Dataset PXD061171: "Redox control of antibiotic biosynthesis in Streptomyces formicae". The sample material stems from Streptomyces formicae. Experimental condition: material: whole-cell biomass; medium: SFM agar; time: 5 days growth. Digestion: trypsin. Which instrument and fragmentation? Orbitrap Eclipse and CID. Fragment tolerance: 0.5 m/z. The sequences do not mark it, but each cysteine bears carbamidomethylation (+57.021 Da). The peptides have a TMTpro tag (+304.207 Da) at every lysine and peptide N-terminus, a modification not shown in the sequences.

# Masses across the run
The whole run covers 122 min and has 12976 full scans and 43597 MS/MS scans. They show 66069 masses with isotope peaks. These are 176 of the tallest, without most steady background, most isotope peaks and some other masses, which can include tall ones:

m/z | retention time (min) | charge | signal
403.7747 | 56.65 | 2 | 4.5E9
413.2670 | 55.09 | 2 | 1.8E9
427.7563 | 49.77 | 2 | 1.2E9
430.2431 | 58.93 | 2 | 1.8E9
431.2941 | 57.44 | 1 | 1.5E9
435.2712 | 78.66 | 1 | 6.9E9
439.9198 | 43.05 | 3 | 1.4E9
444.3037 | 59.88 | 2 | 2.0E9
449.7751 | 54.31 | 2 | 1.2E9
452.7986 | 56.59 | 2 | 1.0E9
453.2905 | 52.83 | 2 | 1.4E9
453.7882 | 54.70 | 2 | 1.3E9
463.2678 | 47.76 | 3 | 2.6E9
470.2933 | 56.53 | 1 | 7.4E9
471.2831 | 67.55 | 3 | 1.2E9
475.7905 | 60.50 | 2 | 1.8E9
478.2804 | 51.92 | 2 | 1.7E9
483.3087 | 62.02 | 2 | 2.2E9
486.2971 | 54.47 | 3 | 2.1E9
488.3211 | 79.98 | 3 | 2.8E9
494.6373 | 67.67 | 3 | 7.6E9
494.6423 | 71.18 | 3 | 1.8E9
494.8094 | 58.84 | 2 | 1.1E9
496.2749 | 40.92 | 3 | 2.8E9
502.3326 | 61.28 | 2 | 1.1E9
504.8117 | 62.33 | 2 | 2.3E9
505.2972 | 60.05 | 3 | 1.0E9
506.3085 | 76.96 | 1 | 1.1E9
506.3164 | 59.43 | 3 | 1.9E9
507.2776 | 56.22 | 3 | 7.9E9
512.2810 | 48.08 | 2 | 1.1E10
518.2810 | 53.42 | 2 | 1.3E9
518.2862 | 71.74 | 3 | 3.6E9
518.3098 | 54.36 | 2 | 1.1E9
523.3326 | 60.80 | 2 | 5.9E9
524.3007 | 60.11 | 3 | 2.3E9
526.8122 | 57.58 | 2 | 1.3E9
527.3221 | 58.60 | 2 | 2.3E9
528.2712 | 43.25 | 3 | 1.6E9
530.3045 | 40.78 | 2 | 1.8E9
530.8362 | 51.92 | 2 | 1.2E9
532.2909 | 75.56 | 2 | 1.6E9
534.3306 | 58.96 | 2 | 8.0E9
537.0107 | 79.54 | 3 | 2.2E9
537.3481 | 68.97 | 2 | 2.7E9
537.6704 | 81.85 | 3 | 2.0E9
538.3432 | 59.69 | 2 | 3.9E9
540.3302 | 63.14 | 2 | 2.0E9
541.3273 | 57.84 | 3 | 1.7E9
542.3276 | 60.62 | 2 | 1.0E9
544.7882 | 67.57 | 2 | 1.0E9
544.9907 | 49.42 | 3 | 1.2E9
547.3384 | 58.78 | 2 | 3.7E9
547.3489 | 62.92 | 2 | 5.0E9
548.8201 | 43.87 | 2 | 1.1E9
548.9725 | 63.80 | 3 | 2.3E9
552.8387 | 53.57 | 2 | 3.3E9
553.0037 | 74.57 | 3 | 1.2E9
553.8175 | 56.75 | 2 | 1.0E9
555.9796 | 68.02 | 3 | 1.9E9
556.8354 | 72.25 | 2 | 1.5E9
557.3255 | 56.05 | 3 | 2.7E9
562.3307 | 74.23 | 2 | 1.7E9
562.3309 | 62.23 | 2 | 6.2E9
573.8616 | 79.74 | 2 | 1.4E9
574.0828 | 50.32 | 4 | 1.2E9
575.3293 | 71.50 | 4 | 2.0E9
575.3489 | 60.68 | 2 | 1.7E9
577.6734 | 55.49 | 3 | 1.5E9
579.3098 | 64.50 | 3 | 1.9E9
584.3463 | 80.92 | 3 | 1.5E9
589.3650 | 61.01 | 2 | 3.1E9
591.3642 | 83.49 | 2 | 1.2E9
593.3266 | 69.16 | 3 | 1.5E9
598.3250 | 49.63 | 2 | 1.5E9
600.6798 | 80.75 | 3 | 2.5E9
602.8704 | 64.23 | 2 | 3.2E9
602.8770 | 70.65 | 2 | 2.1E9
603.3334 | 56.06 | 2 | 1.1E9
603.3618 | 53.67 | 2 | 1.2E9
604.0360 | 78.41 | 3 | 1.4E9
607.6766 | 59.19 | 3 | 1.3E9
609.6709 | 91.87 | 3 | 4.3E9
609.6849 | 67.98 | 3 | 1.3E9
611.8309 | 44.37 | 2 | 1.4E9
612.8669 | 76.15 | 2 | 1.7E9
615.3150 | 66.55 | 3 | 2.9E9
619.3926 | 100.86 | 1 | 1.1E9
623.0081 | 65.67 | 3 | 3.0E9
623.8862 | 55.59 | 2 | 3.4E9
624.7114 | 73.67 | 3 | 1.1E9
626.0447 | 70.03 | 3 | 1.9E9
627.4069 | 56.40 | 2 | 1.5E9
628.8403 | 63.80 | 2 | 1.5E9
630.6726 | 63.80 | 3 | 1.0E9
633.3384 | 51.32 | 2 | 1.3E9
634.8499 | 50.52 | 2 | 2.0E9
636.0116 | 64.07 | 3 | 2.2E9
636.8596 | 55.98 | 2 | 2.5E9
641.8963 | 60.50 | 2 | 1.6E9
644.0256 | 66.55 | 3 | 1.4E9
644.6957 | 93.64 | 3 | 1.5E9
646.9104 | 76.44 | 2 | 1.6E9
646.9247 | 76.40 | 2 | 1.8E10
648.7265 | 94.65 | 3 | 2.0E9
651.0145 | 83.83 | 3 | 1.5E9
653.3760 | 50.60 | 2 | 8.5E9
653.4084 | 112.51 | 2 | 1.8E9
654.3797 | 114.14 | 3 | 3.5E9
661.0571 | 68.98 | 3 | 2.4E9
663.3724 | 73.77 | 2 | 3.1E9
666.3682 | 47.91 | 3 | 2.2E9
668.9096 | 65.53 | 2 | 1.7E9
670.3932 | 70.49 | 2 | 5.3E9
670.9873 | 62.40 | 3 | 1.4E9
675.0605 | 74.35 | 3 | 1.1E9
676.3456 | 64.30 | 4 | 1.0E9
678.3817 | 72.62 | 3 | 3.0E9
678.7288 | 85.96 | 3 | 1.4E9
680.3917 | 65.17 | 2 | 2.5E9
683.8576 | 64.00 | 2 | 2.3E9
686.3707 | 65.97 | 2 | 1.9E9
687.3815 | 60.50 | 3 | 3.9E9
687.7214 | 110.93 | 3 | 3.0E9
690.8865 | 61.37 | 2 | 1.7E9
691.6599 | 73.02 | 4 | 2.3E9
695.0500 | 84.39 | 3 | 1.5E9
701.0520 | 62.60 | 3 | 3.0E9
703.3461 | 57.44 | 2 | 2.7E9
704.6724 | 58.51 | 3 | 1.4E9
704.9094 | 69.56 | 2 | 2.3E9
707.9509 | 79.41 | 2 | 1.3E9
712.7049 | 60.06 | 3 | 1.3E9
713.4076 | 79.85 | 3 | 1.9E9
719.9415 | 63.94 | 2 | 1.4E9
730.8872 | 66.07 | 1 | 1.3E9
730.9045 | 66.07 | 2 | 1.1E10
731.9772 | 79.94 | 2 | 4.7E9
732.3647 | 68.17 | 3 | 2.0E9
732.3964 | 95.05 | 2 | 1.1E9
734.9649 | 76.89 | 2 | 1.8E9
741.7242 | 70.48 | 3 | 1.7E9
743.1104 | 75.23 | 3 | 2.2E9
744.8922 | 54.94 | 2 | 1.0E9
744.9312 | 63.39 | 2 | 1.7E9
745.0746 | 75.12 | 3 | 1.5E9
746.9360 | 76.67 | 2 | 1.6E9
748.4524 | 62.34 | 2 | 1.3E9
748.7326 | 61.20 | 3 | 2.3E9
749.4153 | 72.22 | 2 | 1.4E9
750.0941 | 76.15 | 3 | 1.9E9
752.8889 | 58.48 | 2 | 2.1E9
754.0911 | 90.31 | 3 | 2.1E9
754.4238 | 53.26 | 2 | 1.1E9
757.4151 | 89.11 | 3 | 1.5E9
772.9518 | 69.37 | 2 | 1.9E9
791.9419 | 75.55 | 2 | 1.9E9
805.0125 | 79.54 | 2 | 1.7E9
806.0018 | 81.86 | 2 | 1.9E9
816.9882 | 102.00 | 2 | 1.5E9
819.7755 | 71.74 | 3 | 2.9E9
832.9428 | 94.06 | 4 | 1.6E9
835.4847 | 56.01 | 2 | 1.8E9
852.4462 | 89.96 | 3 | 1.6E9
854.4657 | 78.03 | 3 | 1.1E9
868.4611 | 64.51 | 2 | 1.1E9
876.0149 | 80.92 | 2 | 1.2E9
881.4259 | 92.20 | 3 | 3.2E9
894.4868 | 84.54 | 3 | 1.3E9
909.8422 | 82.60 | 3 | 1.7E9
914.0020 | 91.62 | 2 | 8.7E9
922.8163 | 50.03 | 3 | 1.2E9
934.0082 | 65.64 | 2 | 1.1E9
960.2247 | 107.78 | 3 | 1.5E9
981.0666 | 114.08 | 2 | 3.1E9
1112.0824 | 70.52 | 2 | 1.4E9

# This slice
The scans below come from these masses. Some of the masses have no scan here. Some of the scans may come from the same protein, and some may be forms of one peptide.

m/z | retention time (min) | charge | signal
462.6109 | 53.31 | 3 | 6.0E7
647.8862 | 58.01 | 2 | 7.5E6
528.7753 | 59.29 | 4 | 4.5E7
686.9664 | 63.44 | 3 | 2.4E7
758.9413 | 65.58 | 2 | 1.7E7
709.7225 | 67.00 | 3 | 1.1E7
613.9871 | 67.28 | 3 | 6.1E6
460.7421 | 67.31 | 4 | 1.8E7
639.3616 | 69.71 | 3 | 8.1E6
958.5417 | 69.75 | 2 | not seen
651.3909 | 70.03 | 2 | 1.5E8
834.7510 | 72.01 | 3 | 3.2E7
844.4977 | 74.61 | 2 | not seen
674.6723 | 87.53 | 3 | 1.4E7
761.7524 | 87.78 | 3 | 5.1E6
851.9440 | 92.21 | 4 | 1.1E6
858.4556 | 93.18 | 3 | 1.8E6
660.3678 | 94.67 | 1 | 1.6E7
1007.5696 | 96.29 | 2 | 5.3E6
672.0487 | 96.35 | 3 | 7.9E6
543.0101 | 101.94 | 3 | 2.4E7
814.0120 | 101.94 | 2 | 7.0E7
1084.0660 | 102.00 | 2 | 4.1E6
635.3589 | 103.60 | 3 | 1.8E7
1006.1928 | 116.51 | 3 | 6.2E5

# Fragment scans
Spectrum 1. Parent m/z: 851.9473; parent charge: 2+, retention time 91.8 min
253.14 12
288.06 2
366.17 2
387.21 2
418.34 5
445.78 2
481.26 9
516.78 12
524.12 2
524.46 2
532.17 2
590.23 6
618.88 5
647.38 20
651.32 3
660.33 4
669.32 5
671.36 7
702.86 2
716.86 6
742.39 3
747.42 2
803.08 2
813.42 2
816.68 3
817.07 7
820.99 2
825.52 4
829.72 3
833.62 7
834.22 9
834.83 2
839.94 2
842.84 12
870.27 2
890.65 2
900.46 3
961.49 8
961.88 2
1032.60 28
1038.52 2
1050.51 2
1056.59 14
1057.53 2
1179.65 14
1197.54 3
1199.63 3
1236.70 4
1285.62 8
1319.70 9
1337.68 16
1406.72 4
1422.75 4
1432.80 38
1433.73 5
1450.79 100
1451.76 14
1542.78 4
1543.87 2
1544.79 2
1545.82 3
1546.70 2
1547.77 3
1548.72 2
Labelled peaks: 253.14 y2+ | 366.17 y3+ | 671.36 y6+ | 742.39 y7+ | 813.42 y8+ | 1056.59 y10+ | 1285.62 y13+ | 418.34 b1+ | 647.38 b4+ | 833.62 b5+ | 961.49 b7+ | 1032.60 b8+ | 1179.65 b9+ | 1236.70 b10+ | 1337.68 b11+ | 1450.79 b12+ | 1547.77 b13+ | 1038.52 y10-H2O+ | 1319.70 b11-H2O+ | 1432.80 b12-H2O+ | 1422.75 a12+ | 842.84 p-H2O++ | 1057.53 y10+ isotope | 1433.73 b12-H2O+ isotope | 1451.76 b12+ isotope | 1548.72 b13+ isotope
Proposed peptide: LGGDWGAAFGTLPH - 99%
Source protein: Acyl-CoA dehydrogenase (KY5_6350c, A0A291QII2)

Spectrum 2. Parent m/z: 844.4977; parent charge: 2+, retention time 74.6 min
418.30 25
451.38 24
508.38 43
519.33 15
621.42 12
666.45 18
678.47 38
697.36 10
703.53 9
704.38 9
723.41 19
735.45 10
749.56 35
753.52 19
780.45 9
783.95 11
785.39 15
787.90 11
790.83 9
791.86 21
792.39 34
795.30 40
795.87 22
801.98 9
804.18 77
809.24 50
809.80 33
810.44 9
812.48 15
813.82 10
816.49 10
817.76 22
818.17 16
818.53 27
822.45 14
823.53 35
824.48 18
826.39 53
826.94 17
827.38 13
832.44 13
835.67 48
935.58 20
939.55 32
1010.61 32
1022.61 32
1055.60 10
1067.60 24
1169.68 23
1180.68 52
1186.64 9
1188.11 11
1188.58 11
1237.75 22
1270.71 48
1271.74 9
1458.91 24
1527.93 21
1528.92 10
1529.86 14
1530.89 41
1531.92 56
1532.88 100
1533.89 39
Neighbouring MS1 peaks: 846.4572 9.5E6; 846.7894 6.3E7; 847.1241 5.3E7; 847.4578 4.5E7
Labelled peaks: 451.38 y1+ | 508.38 y2+ | 621.42 y3+ | 678.47 y4+ | 749.56 y5+ | 935.58 y7+ | 1022.61 y8+ | 1169.68 y9+ | 1270.71 y10+ | 418.30 b1+ | 519.33 b2+ | 666.45 b3+ | 753.52 b4+ | 939.55 b6+ | 1010.61 b7+ | 1067.60 b8+ | 1180.68 b9+ | 1237.75 b10+ | 735.45 b4-H2O+ | 835.67 p-H2O++ | 1271.74 y10+ isotope
Proposed peptide: LTFSGEAGIGK - 99%
Source protein: Cys-tRNA(Pro) deacylase YbaK (KY5_7030, A0A291QKF2)

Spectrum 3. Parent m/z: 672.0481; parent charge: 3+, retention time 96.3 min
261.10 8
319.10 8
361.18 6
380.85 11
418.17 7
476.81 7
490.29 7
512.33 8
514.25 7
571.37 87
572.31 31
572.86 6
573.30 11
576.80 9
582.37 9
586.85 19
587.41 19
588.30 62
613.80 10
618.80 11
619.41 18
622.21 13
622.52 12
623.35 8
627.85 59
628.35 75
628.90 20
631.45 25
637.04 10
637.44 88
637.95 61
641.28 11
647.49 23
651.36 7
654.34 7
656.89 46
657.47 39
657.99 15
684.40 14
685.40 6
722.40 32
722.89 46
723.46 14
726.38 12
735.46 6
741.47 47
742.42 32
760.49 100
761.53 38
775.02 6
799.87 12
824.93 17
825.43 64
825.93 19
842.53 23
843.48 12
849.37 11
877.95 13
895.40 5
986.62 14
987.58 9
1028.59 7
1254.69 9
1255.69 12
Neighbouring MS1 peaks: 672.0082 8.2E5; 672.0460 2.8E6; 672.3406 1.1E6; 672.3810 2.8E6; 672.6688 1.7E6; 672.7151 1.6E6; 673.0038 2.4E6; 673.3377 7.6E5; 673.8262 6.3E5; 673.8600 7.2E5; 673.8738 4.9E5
Labelled peaks: 361.18 y3+ | 571.37 y5+ | 684.40 y6+ | 741.47 y7+ | 842.53 y8+ | 1028.59 y9+ | 1254.69 y11+ | 627.85 y11++ | 647.49 b4+ | 760.49 b5+ | 986.62 b7+ | 586.85 b8++ | 637.44 b9++ | 722.89 b11++ | 1255.69 b9-H2O+ | 656.89 b10-H2O++ | 572.31 y5+ isotope | 685.40 y6+ isotope | 761.53 b5+ isotope | 843.48 y8+ isotope | 987.58 b7+ isotope
Proposed peptide: LGTALPEWTGLPLGER - 99%
Source protein: N-acetylglucosamine-6P-responsive transcriptional repressor NagC, ROK family (KY5_0415, A0A291Q1N2)

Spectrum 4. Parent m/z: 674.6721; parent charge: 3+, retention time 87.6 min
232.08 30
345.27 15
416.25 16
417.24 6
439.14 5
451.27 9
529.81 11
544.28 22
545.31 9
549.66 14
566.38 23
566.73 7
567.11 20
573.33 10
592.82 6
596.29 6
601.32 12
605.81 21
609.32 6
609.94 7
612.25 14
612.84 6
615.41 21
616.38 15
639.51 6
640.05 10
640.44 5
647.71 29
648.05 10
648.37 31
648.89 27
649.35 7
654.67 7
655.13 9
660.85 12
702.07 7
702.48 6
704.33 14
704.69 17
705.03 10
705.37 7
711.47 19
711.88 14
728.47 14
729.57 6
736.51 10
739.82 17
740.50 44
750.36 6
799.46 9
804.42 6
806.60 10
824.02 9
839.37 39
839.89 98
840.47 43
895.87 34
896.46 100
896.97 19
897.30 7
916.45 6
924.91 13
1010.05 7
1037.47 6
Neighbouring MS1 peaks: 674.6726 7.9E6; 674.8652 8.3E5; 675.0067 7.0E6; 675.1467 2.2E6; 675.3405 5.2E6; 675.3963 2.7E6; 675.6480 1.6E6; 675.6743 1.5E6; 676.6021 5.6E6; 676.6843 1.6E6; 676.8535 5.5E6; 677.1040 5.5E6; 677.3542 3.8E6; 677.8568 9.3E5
Labelled peaks: 232.08 y2+ | 345.27 y3+ | 416.25 y4+ | 544.28 y5+ | 615.41 y6+ | 728.47 y7+ | 799.46 y8+ | 573.33 y10++ | 702.07 y13++ | 1037.47 b7+ | 612.25 b8++ | 647.71 b9++ | 704.69 b10++ | 739.82 b11++ | 839.89 b13++ | 895.87 b14++ | 924.91 b15++ | 711.47 y7-NH3+ | 417.24 y4+ isotope | 545.31 y5+ isotope | 729.57 y7+ isotope
Proposed peptide: DEAGEACWALAQALGR - 90%
Source protein: Novel STAND NTPase 1 domain-containing protein (KY5_6430, A0A291QIR0)

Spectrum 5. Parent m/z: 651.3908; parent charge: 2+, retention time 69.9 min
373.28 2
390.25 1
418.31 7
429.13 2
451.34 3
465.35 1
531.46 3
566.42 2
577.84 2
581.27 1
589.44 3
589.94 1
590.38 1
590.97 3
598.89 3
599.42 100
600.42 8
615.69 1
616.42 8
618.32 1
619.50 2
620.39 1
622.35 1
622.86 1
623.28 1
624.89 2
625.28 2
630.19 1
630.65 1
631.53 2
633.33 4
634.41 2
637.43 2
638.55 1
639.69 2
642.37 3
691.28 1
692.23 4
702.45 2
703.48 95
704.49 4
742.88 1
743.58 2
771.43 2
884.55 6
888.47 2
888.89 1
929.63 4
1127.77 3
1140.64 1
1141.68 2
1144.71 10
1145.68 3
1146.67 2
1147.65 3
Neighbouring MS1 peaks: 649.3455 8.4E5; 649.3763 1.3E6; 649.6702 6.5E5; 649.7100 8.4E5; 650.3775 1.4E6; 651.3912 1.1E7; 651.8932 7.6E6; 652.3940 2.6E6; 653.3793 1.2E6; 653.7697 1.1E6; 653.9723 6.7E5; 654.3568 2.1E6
Labelled peaks: 373.28 y3+ | 599.42 y5+ | 771.43 y7+ | 884.55 y8+ | 418.31 b1+ | 531.46 b2+ | 703.48 b4+ | 929.63 b6+ | 1127.77 b8+ | 600.42 y5+ isotope | 704.49 b4+ isotope
Proposed peptide: ILGDPEVVR - 95%
Source protein: Hydrolase, putative (KY5_6755c, A0A291QJZ1)

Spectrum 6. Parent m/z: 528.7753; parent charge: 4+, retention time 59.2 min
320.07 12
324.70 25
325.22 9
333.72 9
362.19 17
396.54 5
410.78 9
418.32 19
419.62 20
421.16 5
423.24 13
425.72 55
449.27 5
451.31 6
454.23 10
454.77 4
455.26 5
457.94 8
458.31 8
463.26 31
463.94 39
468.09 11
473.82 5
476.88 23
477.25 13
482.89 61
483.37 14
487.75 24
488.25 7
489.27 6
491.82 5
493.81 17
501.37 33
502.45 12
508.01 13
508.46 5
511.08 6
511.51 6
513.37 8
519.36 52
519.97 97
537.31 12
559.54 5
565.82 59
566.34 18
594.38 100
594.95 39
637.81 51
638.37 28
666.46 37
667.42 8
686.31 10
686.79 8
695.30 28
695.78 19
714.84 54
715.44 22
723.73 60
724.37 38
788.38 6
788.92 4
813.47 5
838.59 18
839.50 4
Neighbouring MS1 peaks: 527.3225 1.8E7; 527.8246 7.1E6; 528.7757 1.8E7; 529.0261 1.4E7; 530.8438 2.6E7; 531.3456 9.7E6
Labelled peaks: 458.31 y4+ | 487.75 y8++ | 537.31 y9++ | 594.38 y11++ | 637.81 y12++ | 425.72 y12+++ | 695.30 y13++ | 723.73 y14++ | 418.32 b1+ | 519.36 b2+ | 666.46 b3+ | 838.59 b5+ | 501.37 b2-H2O+ | 565.82 y10++ or y16+++ | 502.45 b2-H2O+ isotope | 667.42 b3+ isotope | 839.50 b5+ isotope
Proposed peptide: LTFGDSGGVEIHHGPER - 99%
Source protein: Transcriptional regulator, GntR family (KY5_0416c, A0A291Q1S3)

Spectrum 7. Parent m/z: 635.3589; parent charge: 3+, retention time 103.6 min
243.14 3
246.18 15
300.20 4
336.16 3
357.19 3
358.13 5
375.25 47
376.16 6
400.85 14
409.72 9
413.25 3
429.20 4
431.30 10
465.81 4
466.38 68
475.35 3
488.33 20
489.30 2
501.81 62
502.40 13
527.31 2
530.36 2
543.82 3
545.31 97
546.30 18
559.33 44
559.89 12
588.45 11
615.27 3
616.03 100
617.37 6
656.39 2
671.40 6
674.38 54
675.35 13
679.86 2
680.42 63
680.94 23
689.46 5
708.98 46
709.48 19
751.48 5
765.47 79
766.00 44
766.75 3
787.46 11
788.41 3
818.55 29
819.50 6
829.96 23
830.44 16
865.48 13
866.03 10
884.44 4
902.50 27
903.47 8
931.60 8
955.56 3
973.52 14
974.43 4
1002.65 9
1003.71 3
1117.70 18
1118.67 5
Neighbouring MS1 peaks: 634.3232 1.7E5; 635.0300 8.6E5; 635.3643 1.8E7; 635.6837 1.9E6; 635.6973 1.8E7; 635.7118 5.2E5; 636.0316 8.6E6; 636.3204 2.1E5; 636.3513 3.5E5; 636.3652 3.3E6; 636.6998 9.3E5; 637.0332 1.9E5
Labelled peaks: 246.18 y2+ | 375.25 y3+ | 488.33 y4+ | 545.31 y5+ | 674.38 y6+ | 787.46 y7+ | 902.50 y8+ | 973.52 y9+ | 543.82 y10++ | 475.35 b2+ | 588.45 b3+ | 689.46 b4+ | 818.55 b5+ | 931.60 b6+ | 466.38 b6++ | 1002.65 b7+ | 501.81 b7++ | 1117.70 b8+ | 559.33 b8++ | 616.03 b9++ | 680.42 b10++ | 708.98 b11++ | 765.47 b12++ | 829.96 b13++ | 865.48 b14++ | 357.19 y3-H2O+ | 527.31 y5-H2O+ | 656.39 y6-H2O+ | 884.44 y8-H2O+ | 955.56 y9-H2O+ | 376.16 y3+ isotope | 489.30 y4+ isotope | 546.30 y5+ isotope | 675.35 y6+ isotope | 788.41 y7+ isotope | 819.50 b5+ isotope | 903.47 y8+ isotope | 974.43 y9+ isotope | 1003.71 b7+ isotope | 1118.67 b8+ isotope
Proposed peptide: GLLTELADLEGIEAR - 99%
Source protein: Acyl-CoA dehydrogenase (KY5_6350c, A0A291QII2)

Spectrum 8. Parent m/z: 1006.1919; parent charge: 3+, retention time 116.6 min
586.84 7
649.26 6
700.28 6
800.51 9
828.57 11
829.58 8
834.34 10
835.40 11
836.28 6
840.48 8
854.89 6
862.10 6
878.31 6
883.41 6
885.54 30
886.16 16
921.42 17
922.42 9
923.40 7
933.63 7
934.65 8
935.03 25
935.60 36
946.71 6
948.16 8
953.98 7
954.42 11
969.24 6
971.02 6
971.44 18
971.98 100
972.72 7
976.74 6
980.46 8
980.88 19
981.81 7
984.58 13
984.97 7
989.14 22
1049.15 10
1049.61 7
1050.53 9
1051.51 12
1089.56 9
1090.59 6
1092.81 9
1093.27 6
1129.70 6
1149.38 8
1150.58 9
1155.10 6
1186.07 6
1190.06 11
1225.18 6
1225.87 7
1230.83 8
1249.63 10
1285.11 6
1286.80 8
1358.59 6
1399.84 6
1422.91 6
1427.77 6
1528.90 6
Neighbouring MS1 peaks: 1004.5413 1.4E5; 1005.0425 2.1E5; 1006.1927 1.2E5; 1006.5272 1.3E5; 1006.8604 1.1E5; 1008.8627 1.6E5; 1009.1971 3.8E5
Labelled peaks: 834.34 y8+ | 921.42 y9+ | 1050.53 y10+ | 1149.38 y11+ | 828.57 b14++ | 935.03 b16++ | 1249.63 b22++ | 922.42 y9+ isotope
Proposed peptide: PTVEGVVEGLIEAGLVVESDAEESGAR - 60%; another sequence or form - 40%
Source protein: N-acetylglucosamine-6P-responsive transcriptional repressor NagC, ROK family (KY5_0415, A0A291Q1N2), if the peptide is right

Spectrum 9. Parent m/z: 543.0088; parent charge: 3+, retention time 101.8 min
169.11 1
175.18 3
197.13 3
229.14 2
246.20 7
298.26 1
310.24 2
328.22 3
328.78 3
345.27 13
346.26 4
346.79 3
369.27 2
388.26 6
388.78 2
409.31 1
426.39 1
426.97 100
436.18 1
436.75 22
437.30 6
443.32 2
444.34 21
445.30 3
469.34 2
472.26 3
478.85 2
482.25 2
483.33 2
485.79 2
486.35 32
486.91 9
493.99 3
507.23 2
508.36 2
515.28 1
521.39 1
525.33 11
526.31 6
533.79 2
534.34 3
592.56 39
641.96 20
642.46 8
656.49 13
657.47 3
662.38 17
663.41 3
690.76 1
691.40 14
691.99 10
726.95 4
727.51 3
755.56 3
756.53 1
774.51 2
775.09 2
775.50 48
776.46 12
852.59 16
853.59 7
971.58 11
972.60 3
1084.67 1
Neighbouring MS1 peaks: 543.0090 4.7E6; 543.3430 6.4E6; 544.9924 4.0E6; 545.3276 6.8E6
Labelled peaks: 175.18 y1+ | 246.20 y2+ | 345.27 y3+ | 444.34 y4+ | 656.49 y6+ | 328.78 y6++ | 755.56 y7+ | 852.59 y8+ | 426.97 y8++ | 662.38 b3+ | 775.50 b4+ | 436.75 b5++ | 971.58 b6+ | 486.35 b6++ | 1084.67 b7+ | 592.56 b8++ | 641.96 b9++ | 691.40 b10++ | 726.95 b11++ | 328.22 y3-NH3+ | 525.33 y5-H2O+ | 445.30 y4+ isotope | 657.47 y6+ isotope | 663.41 b3+ isotope | 756.53 y7+ isotope | 776.46 b4+ isotope | 853.59 y8+ isotope | 972.60 b6+ isotope
Proposed peptide: LDELPVLVVVAR - 99%
Source protein: Cys-tRNA(Pro) deacylase YbaK (KY5_7030, A0A291QKF2)

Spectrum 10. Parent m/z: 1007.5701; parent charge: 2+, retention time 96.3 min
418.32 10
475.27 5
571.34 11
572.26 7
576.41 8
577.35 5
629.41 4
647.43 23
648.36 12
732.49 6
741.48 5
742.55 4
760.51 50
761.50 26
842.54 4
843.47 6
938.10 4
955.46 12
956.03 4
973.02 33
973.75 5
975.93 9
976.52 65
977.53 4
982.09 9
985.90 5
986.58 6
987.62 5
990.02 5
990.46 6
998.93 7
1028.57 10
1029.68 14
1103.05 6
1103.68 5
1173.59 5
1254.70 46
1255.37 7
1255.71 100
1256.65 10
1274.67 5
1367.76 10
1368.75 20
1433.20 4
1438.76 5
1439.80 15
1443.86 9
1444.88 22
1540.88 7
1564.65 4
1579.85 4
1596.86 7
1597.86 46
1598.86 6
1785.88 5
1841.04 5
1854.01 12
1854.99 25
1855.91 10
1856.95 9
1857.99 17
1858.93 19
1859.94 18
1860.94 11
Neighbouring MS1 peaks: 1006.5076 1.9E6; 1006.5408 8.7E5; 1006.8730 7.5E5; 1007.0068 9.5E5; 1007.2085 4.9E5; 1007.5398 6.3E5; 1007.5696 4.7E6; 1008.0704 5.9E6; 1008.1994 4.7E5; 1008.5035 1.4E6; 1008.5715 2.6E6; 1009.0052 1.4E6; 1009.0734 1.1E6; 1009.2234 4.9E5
Same neutral mass as scan 3, in a different charge state and at about the same time. The peaks in common include that scan's b4+, b5+, b7+, y5+, y7+, y8+, y9+ and y11+.
Labelled peaks: 571.34 y5+ | 741.48 y7+ | 842.54 y8+ | 1028.57 y9+ | 1254.70 y11+ | 1367.76 y12+ | 1438.76 y13+ | 1596.86 y15+ | 418.32 b1+ | 475.27 b2+ | 576.41 b3+ | 647.43 b4+ | 760.51 b5+ | 986.58 b7+ | 1443.86 b11+ | 1540.88 b12+ | 1579.85 y15-NH3+ | 629.41 b4-H2O+ | 1255.71 b9-H2O+ | 732.49 a5+ | 648.36 b4+ isotope | 761.50 b5+ isotope | 1256.65 b9-H2O+ isotope
Proposed peptide: LGTALPEWTGLPLGER - 99%
Source protein: N-acetylglucosamine-6P-responsive transcriptional repressor NagC, ROK family (KY5_0415, A0A291Q1N2)

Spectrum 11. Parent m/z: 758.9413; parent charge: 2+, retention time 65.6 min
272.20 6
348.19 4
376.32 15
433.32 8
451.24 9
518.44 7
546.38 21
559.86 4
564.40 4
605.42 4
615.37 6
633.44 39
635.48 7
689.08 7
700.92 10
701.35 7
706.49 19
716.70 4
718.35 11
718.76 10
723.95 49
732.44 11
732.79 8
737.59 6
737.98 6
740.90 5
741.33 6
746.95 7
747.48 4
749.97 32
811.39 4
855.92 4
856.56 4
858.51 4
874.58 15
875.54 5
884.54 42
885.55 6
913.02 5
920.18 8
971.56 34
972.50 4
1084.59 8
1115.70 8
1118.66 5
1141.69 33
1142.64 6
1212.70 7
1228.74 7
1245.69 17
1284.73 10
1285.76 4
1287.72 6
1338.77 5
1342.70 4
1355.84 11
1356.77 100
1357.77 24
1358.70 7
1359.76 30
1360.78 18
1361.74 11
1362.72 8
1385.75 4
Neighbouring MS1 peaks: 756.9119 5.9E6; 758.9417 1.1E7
Labelled peaks: 884.54 y10+ | 971.56 y11+ | 1084.59 y12+ | 1141.69 y13+ | 376.32 b1+ | 433.32 b2+ | 546.38 b3+ | 633.44 b4+ | 858.51 b7+ | 1115.70 b10+ | 1228.74 b11+ | 1285.76 b12+ | 1342.70 b13+ | 272.20 y3-NH3+ | 615.37 b4-H2O+ | 518.44 a3+ | 605.42 a4+ | 749.97 p-H2O++ | 885.55 y10+ isotope | 972.50 y11+ isotope | 1142.64 y13+ isotope
Proposed peptide: AGLSPGAGSLIGGR - 99%
Source protein: N-acetylglucosamine-6P-responsive transcriptional repressor NagC, ROK family (KY5_0415, A0A291Q1N2)

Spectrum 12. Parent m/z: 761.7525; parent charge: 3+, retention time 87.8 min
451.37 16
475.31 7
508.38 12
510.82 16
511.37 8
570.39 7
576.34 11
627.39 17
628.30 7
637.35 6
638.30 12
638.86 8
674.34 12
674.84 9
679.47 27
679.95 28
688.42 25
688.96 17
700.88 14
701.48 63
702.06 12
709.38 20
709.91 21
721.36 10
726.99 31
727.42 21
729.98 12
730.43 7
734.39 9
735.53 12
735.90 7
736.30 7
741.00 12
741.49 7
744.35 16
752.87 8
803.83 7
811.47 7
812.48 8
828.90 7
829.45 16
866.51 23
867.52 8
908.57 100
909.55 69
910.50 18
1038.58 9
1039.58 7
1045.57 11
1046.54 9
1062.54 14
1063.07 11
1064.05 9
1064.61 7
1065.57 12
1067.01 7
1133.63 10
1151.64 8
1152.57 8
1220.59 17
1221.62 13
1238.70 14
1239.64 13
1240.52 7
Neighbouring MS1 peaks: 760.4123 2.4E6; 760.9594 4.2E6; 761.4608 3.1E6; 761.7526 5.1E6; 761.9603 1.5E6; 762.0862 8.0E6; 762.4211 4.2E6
Labelled peaks: 570.39 y5+ | 627.39 y6+ | 811.47 y8+ | 908.57 y9+ | 1045.57 y10+ | 709.38 y14++ | 638.30 b3+ | 866.51 b5+ | 1038.58 b7+ | 1151.64 b8+ | 1238.70 b9+ | 688.42 b10++ | 829.45 b13++ | 1133.63 b8-H2O+ | 679.47 b10-H2O++ | 628.30 y6+ isotope | 867.52 b5+ isotope | 909.55 y9+ isotope | 1046.54 y10+ isotope | 1239.64 b9+ isotope
Proposed peptide: ADFLDTALSHPALGPALNR - 99%
Source protein: Novel STAND NTPase 1 domain-containing protein (KY5_6430, A0A291QIR0)

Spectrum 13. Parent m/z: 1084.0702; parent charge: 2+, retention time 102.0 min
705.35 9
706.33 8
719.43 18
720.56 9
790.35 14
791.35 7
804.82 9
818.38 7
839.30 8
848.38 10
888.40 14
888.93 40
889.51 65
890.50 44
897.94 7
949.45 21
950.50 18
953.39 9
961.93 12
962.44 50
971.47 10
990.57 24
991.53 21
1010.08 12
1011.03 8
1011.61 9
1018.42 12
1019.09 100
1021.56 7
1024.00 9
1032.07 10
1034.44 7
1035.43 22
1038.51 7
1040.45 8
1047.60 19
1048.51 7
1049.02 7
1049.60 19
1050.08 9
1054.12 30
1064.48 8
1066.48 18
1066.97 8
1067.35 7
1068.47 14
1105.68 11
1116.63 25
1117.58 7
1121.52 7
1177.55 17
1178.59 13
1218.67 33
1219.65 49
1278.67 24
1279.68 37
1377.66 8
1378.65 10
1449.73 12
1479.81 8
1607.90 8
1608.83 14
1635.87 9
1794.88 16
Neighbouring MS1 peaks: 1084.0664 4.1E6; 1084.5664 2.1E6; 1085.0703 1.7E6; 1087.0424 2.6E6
Labelled peaks: 949.45 y8+ | 1177.55 y11+ | 1278.67 y12+ | 1377.66 y13+ | 719.43 b3+ | 790.35 b4+ | 889.51 b5+ | 990.57 b6+ | 1047.60 b7+ | 1218.67 b9+ | 1607.90 b12+ | 720.56 b3+ isotope | 791.35 b4+ isotope | 890.50 b5+ isotope | 1048.51 b7+ isotope | 1178.59 y11+ isotope
Proposed peptide: EVWAVTGGNPYESVELL - 70%; another sequence or form - 30%
Source protein: Cys-tRNA(Pro) deacylase YbaK (KY5_7030, A0A291QKF2), if the peptide is right

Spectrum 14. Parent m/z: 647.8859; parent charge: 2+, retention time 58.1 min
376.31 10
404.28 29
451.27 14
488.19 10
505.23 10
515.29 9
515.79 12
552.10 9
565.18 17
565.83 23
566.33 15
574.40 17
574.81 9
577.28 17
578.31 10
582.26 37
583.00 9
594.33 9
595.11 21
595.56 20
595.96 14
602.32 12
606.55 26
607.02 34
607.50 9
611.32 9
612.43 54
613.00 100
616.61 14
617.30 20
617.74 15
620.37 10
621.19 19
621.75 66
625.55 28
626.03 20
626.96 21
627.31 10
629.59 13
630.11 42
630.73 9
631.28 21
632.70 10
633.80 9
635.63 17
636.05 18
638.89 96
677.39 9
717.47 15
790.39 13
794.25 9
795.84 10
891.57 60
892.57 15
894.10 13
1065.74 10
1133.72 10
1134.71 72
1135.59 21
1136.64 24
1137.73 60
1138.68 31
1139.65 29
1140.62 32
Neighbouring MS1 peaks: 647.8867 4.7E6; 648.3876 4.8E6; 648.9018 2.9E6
Labelled peaks: 677.39 y7+ | 790.39 y8+ | 891.57 y9+ | 404.28 b1+ | 505.23 b2+ | 717.47 b4+ | 376.31 a1+ or y4+ | 638.89 p-H2O++ | 892.57 y9+ isotope
Proposed peptide: VTLVTTGSGR - 90%
Source protein: Novel STAND NTPase 1 domain-containing protein (KY5_6430, A0A291QIR0)

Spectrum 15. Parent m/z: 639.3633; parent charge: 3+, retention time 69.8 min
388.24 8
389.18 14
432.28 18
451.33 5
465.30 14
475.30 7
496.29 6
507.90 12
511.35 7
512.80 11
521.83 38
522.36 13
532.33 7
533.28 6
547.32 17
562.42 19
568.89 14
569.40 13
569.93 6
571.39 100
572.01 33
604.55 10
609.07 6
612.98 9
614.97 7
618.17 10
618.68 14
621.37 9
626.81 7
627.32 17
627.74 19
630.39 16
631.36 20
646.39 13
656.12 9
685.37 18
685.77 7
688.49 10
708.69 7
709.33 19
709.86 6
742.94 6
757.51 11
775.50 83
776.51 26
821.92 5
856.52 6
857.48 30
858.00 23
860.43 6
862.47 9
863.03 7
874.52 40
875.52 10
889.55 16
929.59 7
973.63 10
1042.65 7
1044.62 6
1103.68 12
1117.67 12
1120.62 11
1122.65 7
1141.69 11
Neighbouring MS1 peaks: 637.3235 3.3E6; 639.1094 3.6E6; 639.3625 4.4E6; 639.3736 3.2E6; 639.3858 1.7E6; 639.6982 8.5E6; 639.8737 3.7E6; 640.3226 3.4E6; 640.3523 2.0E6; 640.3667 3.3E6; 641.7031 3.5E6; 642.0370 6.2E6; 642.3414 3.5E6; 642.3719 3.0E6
Labelled peaks: 432.28 y4+ | 547.32 y5+ | 646.39 y6+ | 874.52 y8+ | 1044.62 y10+ | 614.97 y12++ | 475.30 b2+ | 532.33 b3+ | 631.36 b4+ | 688.49 b5+ | 929.59 b8+ | 465.30 b8++ | 1042.65 b9+ | 521.83 b9++ | 685.37 b12++ | 742.94 b13++ | 821.92 b15++ | 856.52 y8-H2O+ | 857.48 y8-NH3+ | 512.80 b9-H2O++ | 862.47 b16-H2O++ | 388.24 y7++ or b6++ | 562.42 b10-H2O++ or y11-H2O++ | 571.39 y11++ or b10++ | 757.51 b6-H2O+ or y7-H2O+ | 775.50 b6+ or y7+ | 1141.69 y11+ or b10+ | 875.52 y8+ isotope
Proposed peptide: AVGVGSPGIVEVDGTVR - 99%
Source protein: N-acetylglucosamine-6P-responsive transcriptional repressor NagC, ROK family (KY5_0415, A0A291Q1N2)

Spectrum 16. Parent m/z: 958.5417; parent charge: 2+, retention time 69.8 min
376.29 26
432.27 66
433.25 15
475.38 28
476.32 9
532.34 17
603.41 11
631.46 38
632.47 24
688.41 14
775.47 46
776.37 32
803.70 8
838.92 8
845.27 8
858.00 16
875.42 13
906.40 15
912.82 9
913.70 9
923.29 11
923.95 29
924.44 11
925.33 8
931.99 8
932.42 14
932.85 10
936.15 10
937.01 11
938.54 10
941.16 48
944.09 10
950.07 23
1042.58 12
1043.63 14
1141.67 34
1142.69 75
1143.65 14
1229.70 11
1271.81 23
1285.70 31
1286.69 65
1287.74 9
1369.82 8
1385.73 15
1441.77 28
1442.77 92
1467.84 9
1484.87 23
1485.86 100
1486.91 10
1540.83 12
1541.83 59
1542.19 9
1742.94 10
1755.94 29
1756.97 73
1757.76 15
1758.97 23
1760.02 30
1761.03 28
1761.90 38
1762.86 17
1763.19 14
Same neutral mass as scan 15, at another charge and at about the same time. The peaks in common include scan 15's b2+, b3+, b4+, b5+, b9+ and y4+.
Labelled peaks: 432.27 y4+ | 1141.67 y11+ | 1285.70 y13+ | 1441.77 y15+ | 1540.83 y16+ | 376.29 b1+ | 475.38 b2+ | 532.34 b3+ | 631.46 b4+ | 688.41 b5+ | 1042.58 b9+ | 1369.82 b12+ | 1484.87 b13+ | 1541.83 b14+ | 603.41 a4+ | 775.47 y7+ or b6+ | 433.25 y4+ isotope | 476.32 b2+ isotope
Proposed peptide: AVGVGSPGIVEVDGTVR - 99%
Source protein: N-acetylglucosamine-6P-responsive transcriptional repressor NagC, ROK family (KY5_0415, A0A291Q1N2)

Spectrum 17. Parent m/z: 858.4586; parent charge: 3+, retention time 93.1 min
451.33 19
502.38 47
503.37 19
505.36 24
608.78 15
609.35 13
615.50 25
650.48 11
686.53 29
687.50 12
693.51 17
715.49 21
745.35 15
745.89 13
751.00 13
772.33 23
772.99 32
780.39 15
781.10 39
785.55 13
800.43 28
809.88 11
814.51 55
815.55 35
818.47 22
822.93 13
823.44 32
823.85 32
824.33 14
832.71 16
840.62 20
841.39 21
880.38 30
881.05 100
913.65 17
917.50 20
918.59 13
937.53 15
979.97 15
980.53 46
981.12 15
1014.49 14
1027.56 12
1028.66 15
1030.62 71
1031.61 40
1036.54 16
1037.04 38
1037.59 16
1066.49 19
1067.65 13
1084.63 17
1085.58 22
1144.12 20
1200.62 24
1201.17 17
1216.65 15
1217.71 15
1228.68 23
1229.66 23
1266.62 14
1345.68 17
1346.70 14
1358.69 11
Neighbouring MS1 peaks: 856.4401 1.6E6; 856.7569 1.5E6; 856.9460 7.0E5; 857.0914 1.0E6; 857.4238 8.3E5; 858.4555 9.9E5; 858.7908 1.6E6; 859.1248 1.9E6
Labelled peaks: 502.38 y4+ | 615.50 y5+ | 686.53 y6+ | 814.51 y7+ | 913.65 y8+ | 1084.63 y10+ | 1228.68 y12+ | 505.36 b2+ | 715.49 b4+ | 917.50 b6+ | 1030.62 b7+ | 1216.65 b8+ | 1345.68 b9+ | 745.35 b11++ | 979.97 b16++ | 1036.54 b17++ | 1027.56 y9+ or b17-H2O++ | 503.37 y4+ isotope | 687.50 y6+ isotope | 815.55 y7+ isotope | 918.59 b6+ isotope | 1031.61 b7+ isotope | 1346.70 b9+ isotope
Proposed peptide: EAPLN(deam)SIWEGSGNVQALDVLR - 95%
Source protein: Acyl-CoA dehydrogenase (KY5_6350c, A0A291QII2)

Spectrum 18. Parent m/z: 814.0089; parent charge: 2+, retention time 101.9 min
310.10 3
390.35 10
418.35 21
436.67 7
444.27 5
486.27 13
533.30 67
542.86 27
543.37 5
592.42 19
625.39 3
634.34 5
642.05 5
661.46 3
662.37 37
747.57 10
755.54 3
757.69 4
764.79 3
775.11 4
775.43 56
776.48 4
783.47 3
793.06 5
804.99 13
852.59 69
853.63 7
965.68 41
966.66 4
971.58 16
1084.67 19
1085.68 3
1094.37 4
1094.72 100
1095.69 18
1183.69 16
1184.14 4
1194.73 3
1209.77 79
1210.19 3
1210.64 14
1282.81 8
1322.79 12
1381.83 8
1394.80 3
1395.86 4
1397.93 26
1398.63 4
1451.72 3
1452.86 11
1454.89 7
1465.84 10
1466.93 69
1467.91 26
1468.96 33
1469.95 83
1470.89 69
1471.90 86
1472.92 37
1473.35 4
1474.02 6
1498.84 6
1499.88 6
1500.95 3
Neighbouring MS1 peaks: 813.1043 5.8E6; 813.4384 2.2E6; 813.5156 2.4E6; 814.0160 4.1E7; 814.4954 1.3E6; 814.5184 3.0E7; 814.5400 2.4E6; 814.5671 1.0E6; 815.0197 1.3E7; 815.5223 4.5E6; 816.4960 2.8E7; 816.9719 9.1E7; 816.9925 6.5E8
Same neutral mass as scan 9, in a different charge state and at about the same time. Shared peaks include scan 9's b3+, b4+, b6+, b7+, y4+, y7+ and y8+.
Labelled peaks: 444.27 y4+ | 543.37 y5+ | 755.54 y7+ | 852.59 y8+ | 965.68 y9+ | 1094.72 y10+ | 1209.77 y11+ | 418.35 b1+ | 533.30 b2+ | 662.37 b3+ | 775.43 b4+ | 971.58 b6+ | 1084.67 b7+ | 1183.69 b8+ | 1282.81 b9+ | 1381.83 b10+ | 1452.86 b11+ | 390.35 a1+ | 634.34 a3+ | 747.57 a4+ | 804.99 p-H2O++ | 776.48 b4+ isotope | 853.63 y8+ isotope | 966.66 y9+ isotope | 1085.68 b7+ isotope | 1095.69 y10+ isotope
Proposed peptide: LDELPVLVVVAR - 99%
Source protein: Cys-tRNA(Pro) deacylase YbaK (KY5_7030, A0A291QKF2)

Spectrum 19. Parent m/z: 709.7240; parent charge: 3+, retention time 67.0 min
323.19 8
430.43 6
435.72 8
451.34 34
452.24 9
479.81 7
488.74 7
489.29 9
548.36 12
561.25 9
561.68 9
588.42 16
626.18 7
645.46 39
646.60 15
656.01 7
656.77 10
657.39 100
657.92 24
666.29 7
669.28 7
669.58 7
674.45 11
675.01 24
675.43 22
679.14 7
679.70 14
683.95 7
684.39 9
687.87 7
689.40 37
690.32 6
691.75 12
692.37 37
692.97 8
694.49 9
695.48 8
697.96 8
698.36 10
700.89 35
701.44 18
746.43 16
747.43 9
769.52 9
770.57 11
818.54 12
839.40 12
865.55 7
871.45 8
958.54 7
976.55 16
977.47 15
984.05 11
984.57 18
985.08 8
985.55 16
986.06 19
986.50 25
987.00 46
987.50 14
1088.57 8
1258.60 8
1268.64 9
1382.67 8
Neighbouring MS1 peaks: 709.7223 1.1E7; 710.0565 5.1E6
Labelled peaks: 451.34 y1+ | 588.42 y2+ | 645.46 y3+ | 323.19 y3++ | 746.43 y4+ | 430.43 y5++ | 689.40 b4+ | 818.54 b5+ | 976.55 b7+ | 488.74 b7++ | 1268.64 b9+ | 691.75 b10++ | 770.57 b12++ | 839.40 b13++ | 958.54 b7-H2O+ | 479.81 b7-H2O++ | 452.24 y1+ isotope | 646.60 y3+ isotope | 690.32 b4+ isotope | 747.43 y4+ isotope
Proposed peptide: ALAEEGTYELTGHK - 99%
Source protein: Acyl-CoA dehydrogenase (KY5_6350c, A0A291QII2)

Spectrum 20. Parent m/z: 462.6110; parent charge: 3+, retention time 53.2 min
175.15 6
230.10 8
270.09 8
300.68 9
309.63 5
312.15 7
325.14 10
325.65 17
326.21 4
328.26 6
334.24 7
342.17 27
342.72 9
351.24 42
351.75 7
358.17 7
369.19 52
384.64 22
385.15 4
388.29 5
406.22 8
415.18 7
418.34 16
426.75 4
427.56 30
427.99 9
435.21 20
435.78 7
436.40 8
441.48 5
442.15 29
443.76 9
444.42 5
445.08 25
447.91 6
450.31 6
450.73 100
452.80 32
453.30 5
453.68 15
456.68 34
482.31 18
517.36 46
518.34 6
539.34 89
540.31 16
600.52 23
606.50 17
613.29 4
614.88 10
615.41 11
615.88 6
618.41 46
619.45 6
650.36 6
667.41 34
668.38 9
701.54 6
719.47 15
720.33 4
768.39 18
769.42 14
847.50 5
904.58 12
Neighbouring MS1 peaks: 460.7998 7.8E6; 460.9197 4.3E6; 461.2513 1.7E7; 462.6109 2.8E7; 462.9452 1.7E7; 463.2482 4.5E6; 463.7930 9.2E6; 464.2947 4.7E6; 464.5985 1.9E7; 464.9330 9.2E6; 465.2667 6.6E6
Labelled peaks: 175.15 y1+ | 312.15 y2+ | 369.19 y3+ | 482.31 y4+ | 539.34 y5+ | 270.09 y5++ | 667.41 y6+ | 334.24 y6++ | 768.39 y7+ | 384.64 y7++ | 435.21 y8++ | 418.34 b1+ | 517.36 b2+ | 618.41 b3+ | 719.47 b4+ | 847.50 b5+ | 904.58 b6+ | 452.80 b6++ | 606.50 b9++ | 351.24 y3-H2O+ | 650.36 y6-NH3+ | 701.54 b4-H2O+ | 443.76 b6-H2O++ | 456.68 p-H2O+++ | 518.34 b2+ isotope | 540.31 y5+ isotope | 619.45 b3+ isotope | 668.38 y6+ isotope | 720.33 b4+ isotope
Proposed peptide: LVTTQGLGHR - 99%
Source protein: Hydrolase, putative (KY5_6755c, A0A291QJZ1)

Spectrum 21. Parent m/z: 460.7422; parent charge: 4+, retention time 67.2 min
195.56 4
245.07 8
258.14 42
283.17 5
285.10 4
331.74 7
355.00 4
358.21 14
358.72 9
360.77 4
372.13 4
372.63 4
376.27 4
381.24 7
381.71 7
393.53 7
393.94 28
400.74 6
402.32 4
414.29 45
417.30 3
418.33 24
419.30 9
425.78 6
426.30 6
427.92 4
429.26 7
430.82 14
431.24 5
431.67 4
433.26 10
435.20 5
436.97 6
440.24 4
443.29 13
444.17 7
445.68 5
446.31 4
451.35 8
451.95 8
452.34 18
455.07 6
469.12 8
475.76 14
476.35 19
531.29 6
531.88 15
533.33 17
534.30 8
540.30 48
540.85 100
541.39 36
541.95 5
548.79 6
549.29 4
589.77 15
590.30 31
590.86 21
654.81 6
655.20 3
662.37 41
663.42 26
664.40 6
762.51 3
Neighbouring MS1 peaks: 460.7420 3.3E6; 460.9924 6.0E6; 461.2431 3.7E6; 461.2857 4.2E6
Labelled peaks: 402.32 y6++ | 475.76 y7++ | 540.30 y8++ | 590.30 y9++ | 418.33 b1+ | 533.33 b2+ | 662.37 b3+ | 419.30 b1+ isotope | 534.30 b2+ isotope
Proposed peptide: IDEVEFHPAWHR - 95%
Source protein: Acyl-CoA dehydrogenase (KY5_6350c, A0A291QII2)

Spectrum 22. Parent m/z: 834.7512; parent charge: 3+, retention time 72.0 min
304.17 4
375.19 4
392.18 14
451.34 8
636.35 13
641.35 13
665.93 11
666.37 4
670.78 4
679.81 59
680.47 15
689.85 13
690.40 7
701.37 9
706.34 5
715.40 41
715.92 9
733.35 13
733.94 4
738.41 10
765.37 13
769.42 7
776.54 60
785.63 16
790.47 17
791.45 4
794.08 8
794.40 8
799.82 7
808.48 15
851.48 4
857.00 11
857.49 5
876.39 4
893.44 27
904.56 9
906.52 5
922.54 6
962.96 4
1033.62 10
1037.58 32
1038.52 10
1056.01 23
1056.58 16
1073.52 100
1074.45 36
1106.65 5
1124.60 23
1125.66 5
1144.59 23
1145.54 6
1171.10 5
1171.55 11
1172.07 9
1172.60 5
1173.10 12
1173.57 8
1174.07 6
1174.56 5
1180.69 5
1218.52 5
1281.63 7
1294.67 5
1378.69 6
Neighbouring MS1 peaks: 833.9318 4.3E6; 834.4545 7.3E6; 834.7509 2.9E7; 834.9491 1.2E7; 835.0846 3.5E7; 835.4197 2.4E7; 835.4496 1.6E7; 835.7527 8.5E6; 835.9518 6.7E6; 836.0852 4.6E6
Labelled peaks: 392.18 y3+ | 790.47 y7+ | 1073.52 y10+ | 1144.59 y11+ | 1281.63 y12+ | 641.35 y12++ | 1378.69 y13+ | 689.85 y13++ | 733.35 y14++ | 738.41 b4+ | 851.48 b5+ | 922.54 b6+ | 1037.58 b7+ | 1124.60 b8+ | 679.81 b10++ | 715.40 b11++ | 857.00 b14++ | 906.52 b15++ | 962.96 b16++ | 1056.01 b18++ | 375.19 y3-NH3+ | 904.56 b6-H2O+ | 1106.65 b8-H2O+ | 706.34 b11-H2O++ | 791.45 y7+ isotope | 1038.52 b7+ isotope | 1074.45 y10+ isotope | 1125.66 b8+ isotope | 1145.54 y11+ isotope
Proposed peptide: AFSQLADSPHAPADVIADCGR - 99%
Source protein: Uncharacterized protein (KY5_4675, A0A291QE07)

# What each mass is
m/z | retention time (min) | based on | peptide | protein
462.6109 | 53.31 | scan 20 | LVTTQGLGHR | Hydrolase, putative (A0A291QJZ1)
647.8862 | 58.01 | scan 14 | VTLVTTGSGR | Novel STAND NTPase 1 domain-containing protein (A0A291QIR0)
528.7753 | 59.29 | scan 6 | LTFGDSGGVEIHHGPER | Transcriptional regulator, GntR family (A0A291Q1S3)
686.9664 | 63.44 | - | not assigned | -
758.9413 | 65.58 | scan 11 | AGLSPGAGSLIGGR | N-acetylglucosamine-6P-responsive transcriptional repressor NagC, ROK family (A0A291Q1N2)
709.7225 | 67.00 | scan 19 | ALAEEGTYELTGHK | Acyl-CoA dehydrogenase (A0A291QII2)
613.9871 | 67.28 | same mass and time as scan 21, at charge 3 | IDEVEFHPAWHR | Acyl-CoA dehydrogenase (A0A291QII2)
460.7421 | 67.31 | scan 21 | IDEVEFHPAWHR | Acyl-CoA dehydrogenase (A0A291QII2)
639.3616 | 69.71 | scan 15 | AVGVGSPGIVEVDGTVR | N-acetylglucosamine-6P-responsive transcriptional repressor NagC, ROK family (A0A291Q1N2)
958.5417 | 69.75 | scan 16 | AVGVGSPGIVEVDGTVR | N-acetylglucosamine-6P-responsive transcriptional repressor NagC, ROK family (A0A291Q1N2)
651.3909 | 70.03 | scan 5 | ILGDPEVVR | Hydrolase, putative (A0A291QJZ1)
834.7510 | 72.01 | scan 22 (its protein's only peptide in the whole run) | AFSQLADSPHAPADVIADCGR | Uncharacterized protein (A0A291QE07) (rests on one peptide)
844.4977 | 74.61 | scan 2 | LTFSGEAGIGK | Cys-tRNA(Pro) deacylase YbaK (A0A291QKF2)
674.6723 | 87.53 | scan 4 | DEAGEACWALAQALGR | Novel STAND NTPase 1 domain-containing protein (A0A291QIR0)
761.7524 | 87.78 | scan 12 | ADFLDTALSHPALGPALNR | Novel STAND NTPase 1 domain-containing protein (A0A291QIR0)
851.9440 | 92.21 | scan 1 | LGGDWGAAFGTLPH | Acyl-CoA dehydrogenase (A0A291QII2)
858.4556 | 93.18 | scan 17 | EAPLN(deam)SIWEGSGNVQALDVLR | Acyl-CoA dehydrogenase (A0A291QII2)
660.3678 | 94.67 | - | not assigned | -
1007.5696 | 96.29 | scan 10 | LGTALPEWTGLPLGER | N-acetylglucosamine-6P-responsive transcriptional repressor NagC, ROK family (A0A291Q1N2)
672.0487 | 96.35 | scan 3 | LGTALPEWTGLPLGER | N-acetylglucosamine-6P-responsive transcriptional repressor NagC, ROK family (A0A291Q1N2)
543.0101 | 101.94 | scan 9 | LDELPVLVVVAR | Cys-tRNA(Pro) deacylase YbaK (A0A291QKF2)
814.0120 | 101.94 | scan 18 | LDELPVLVVVAR | Cys-tRNA(Pro) deacylase YbaK (A0A291QKF2)
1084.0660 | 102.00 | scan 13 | EVWAVTGGNPYESVELL (uncertain) | Cys-tRNA(Pro) deacylase YbaK (A0A291QKF2), if the peptide is right
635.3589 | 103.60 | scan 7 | GLLTELADLEGIEAR | Acyl-CoA dehydrogenase (A0A291QII2)
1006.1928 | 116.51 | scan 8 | PTVEGVVEGLIEAGLVVESDAEESGAR (uncertain) | N-acetylglucosamine-6P-responsive transcriptional repressor NagC, ROK family (A0A291Q1N2), if the peptide is right

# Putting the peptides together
- Scans 1, 7, 17, 19 and 21: 5 peptides of Acyl-CoA dehydrogenase (KY5_6350c, A0A291QII2). These scans cover residues 83-94, 201-214, 416-436, 468-482 and 516-529 of its 544 residues.
- Scans 2, 9 and 18: 2 peptides of Cys-tRNA(Pro) deacylase YbaK (KY5_7030, A0A291QKF2). These scans cover residues 42-52 and 176-187 of its 883 residues. Scan 13 may belong here too.
- Scans 3, 10, 11, 15 and 16: 3 peptides of N-acetylglucosamine-6P-responsive transcriptional repressor NagC, ROK family (KY5_0415, A0A291Q1N2). These scans cover residues 150-182 and 221-234 of its 385 residues. Scan 8 may belong here too.
- Scans 4, 12 and 14: 3 peptides of Novel STAND NTPase 1 domain-containing protein (KY5_6430, A0A291QIR0). These scans cover residues 407-425, 552-567 and 780-789 of its 1427 residues.
- Scans 5 and 20: 2 peptides of Hydrolase, putative (KY5_6755c, A0A291QJZ1). These scans cover residues 254-263 and 265-273 of its 300 residues.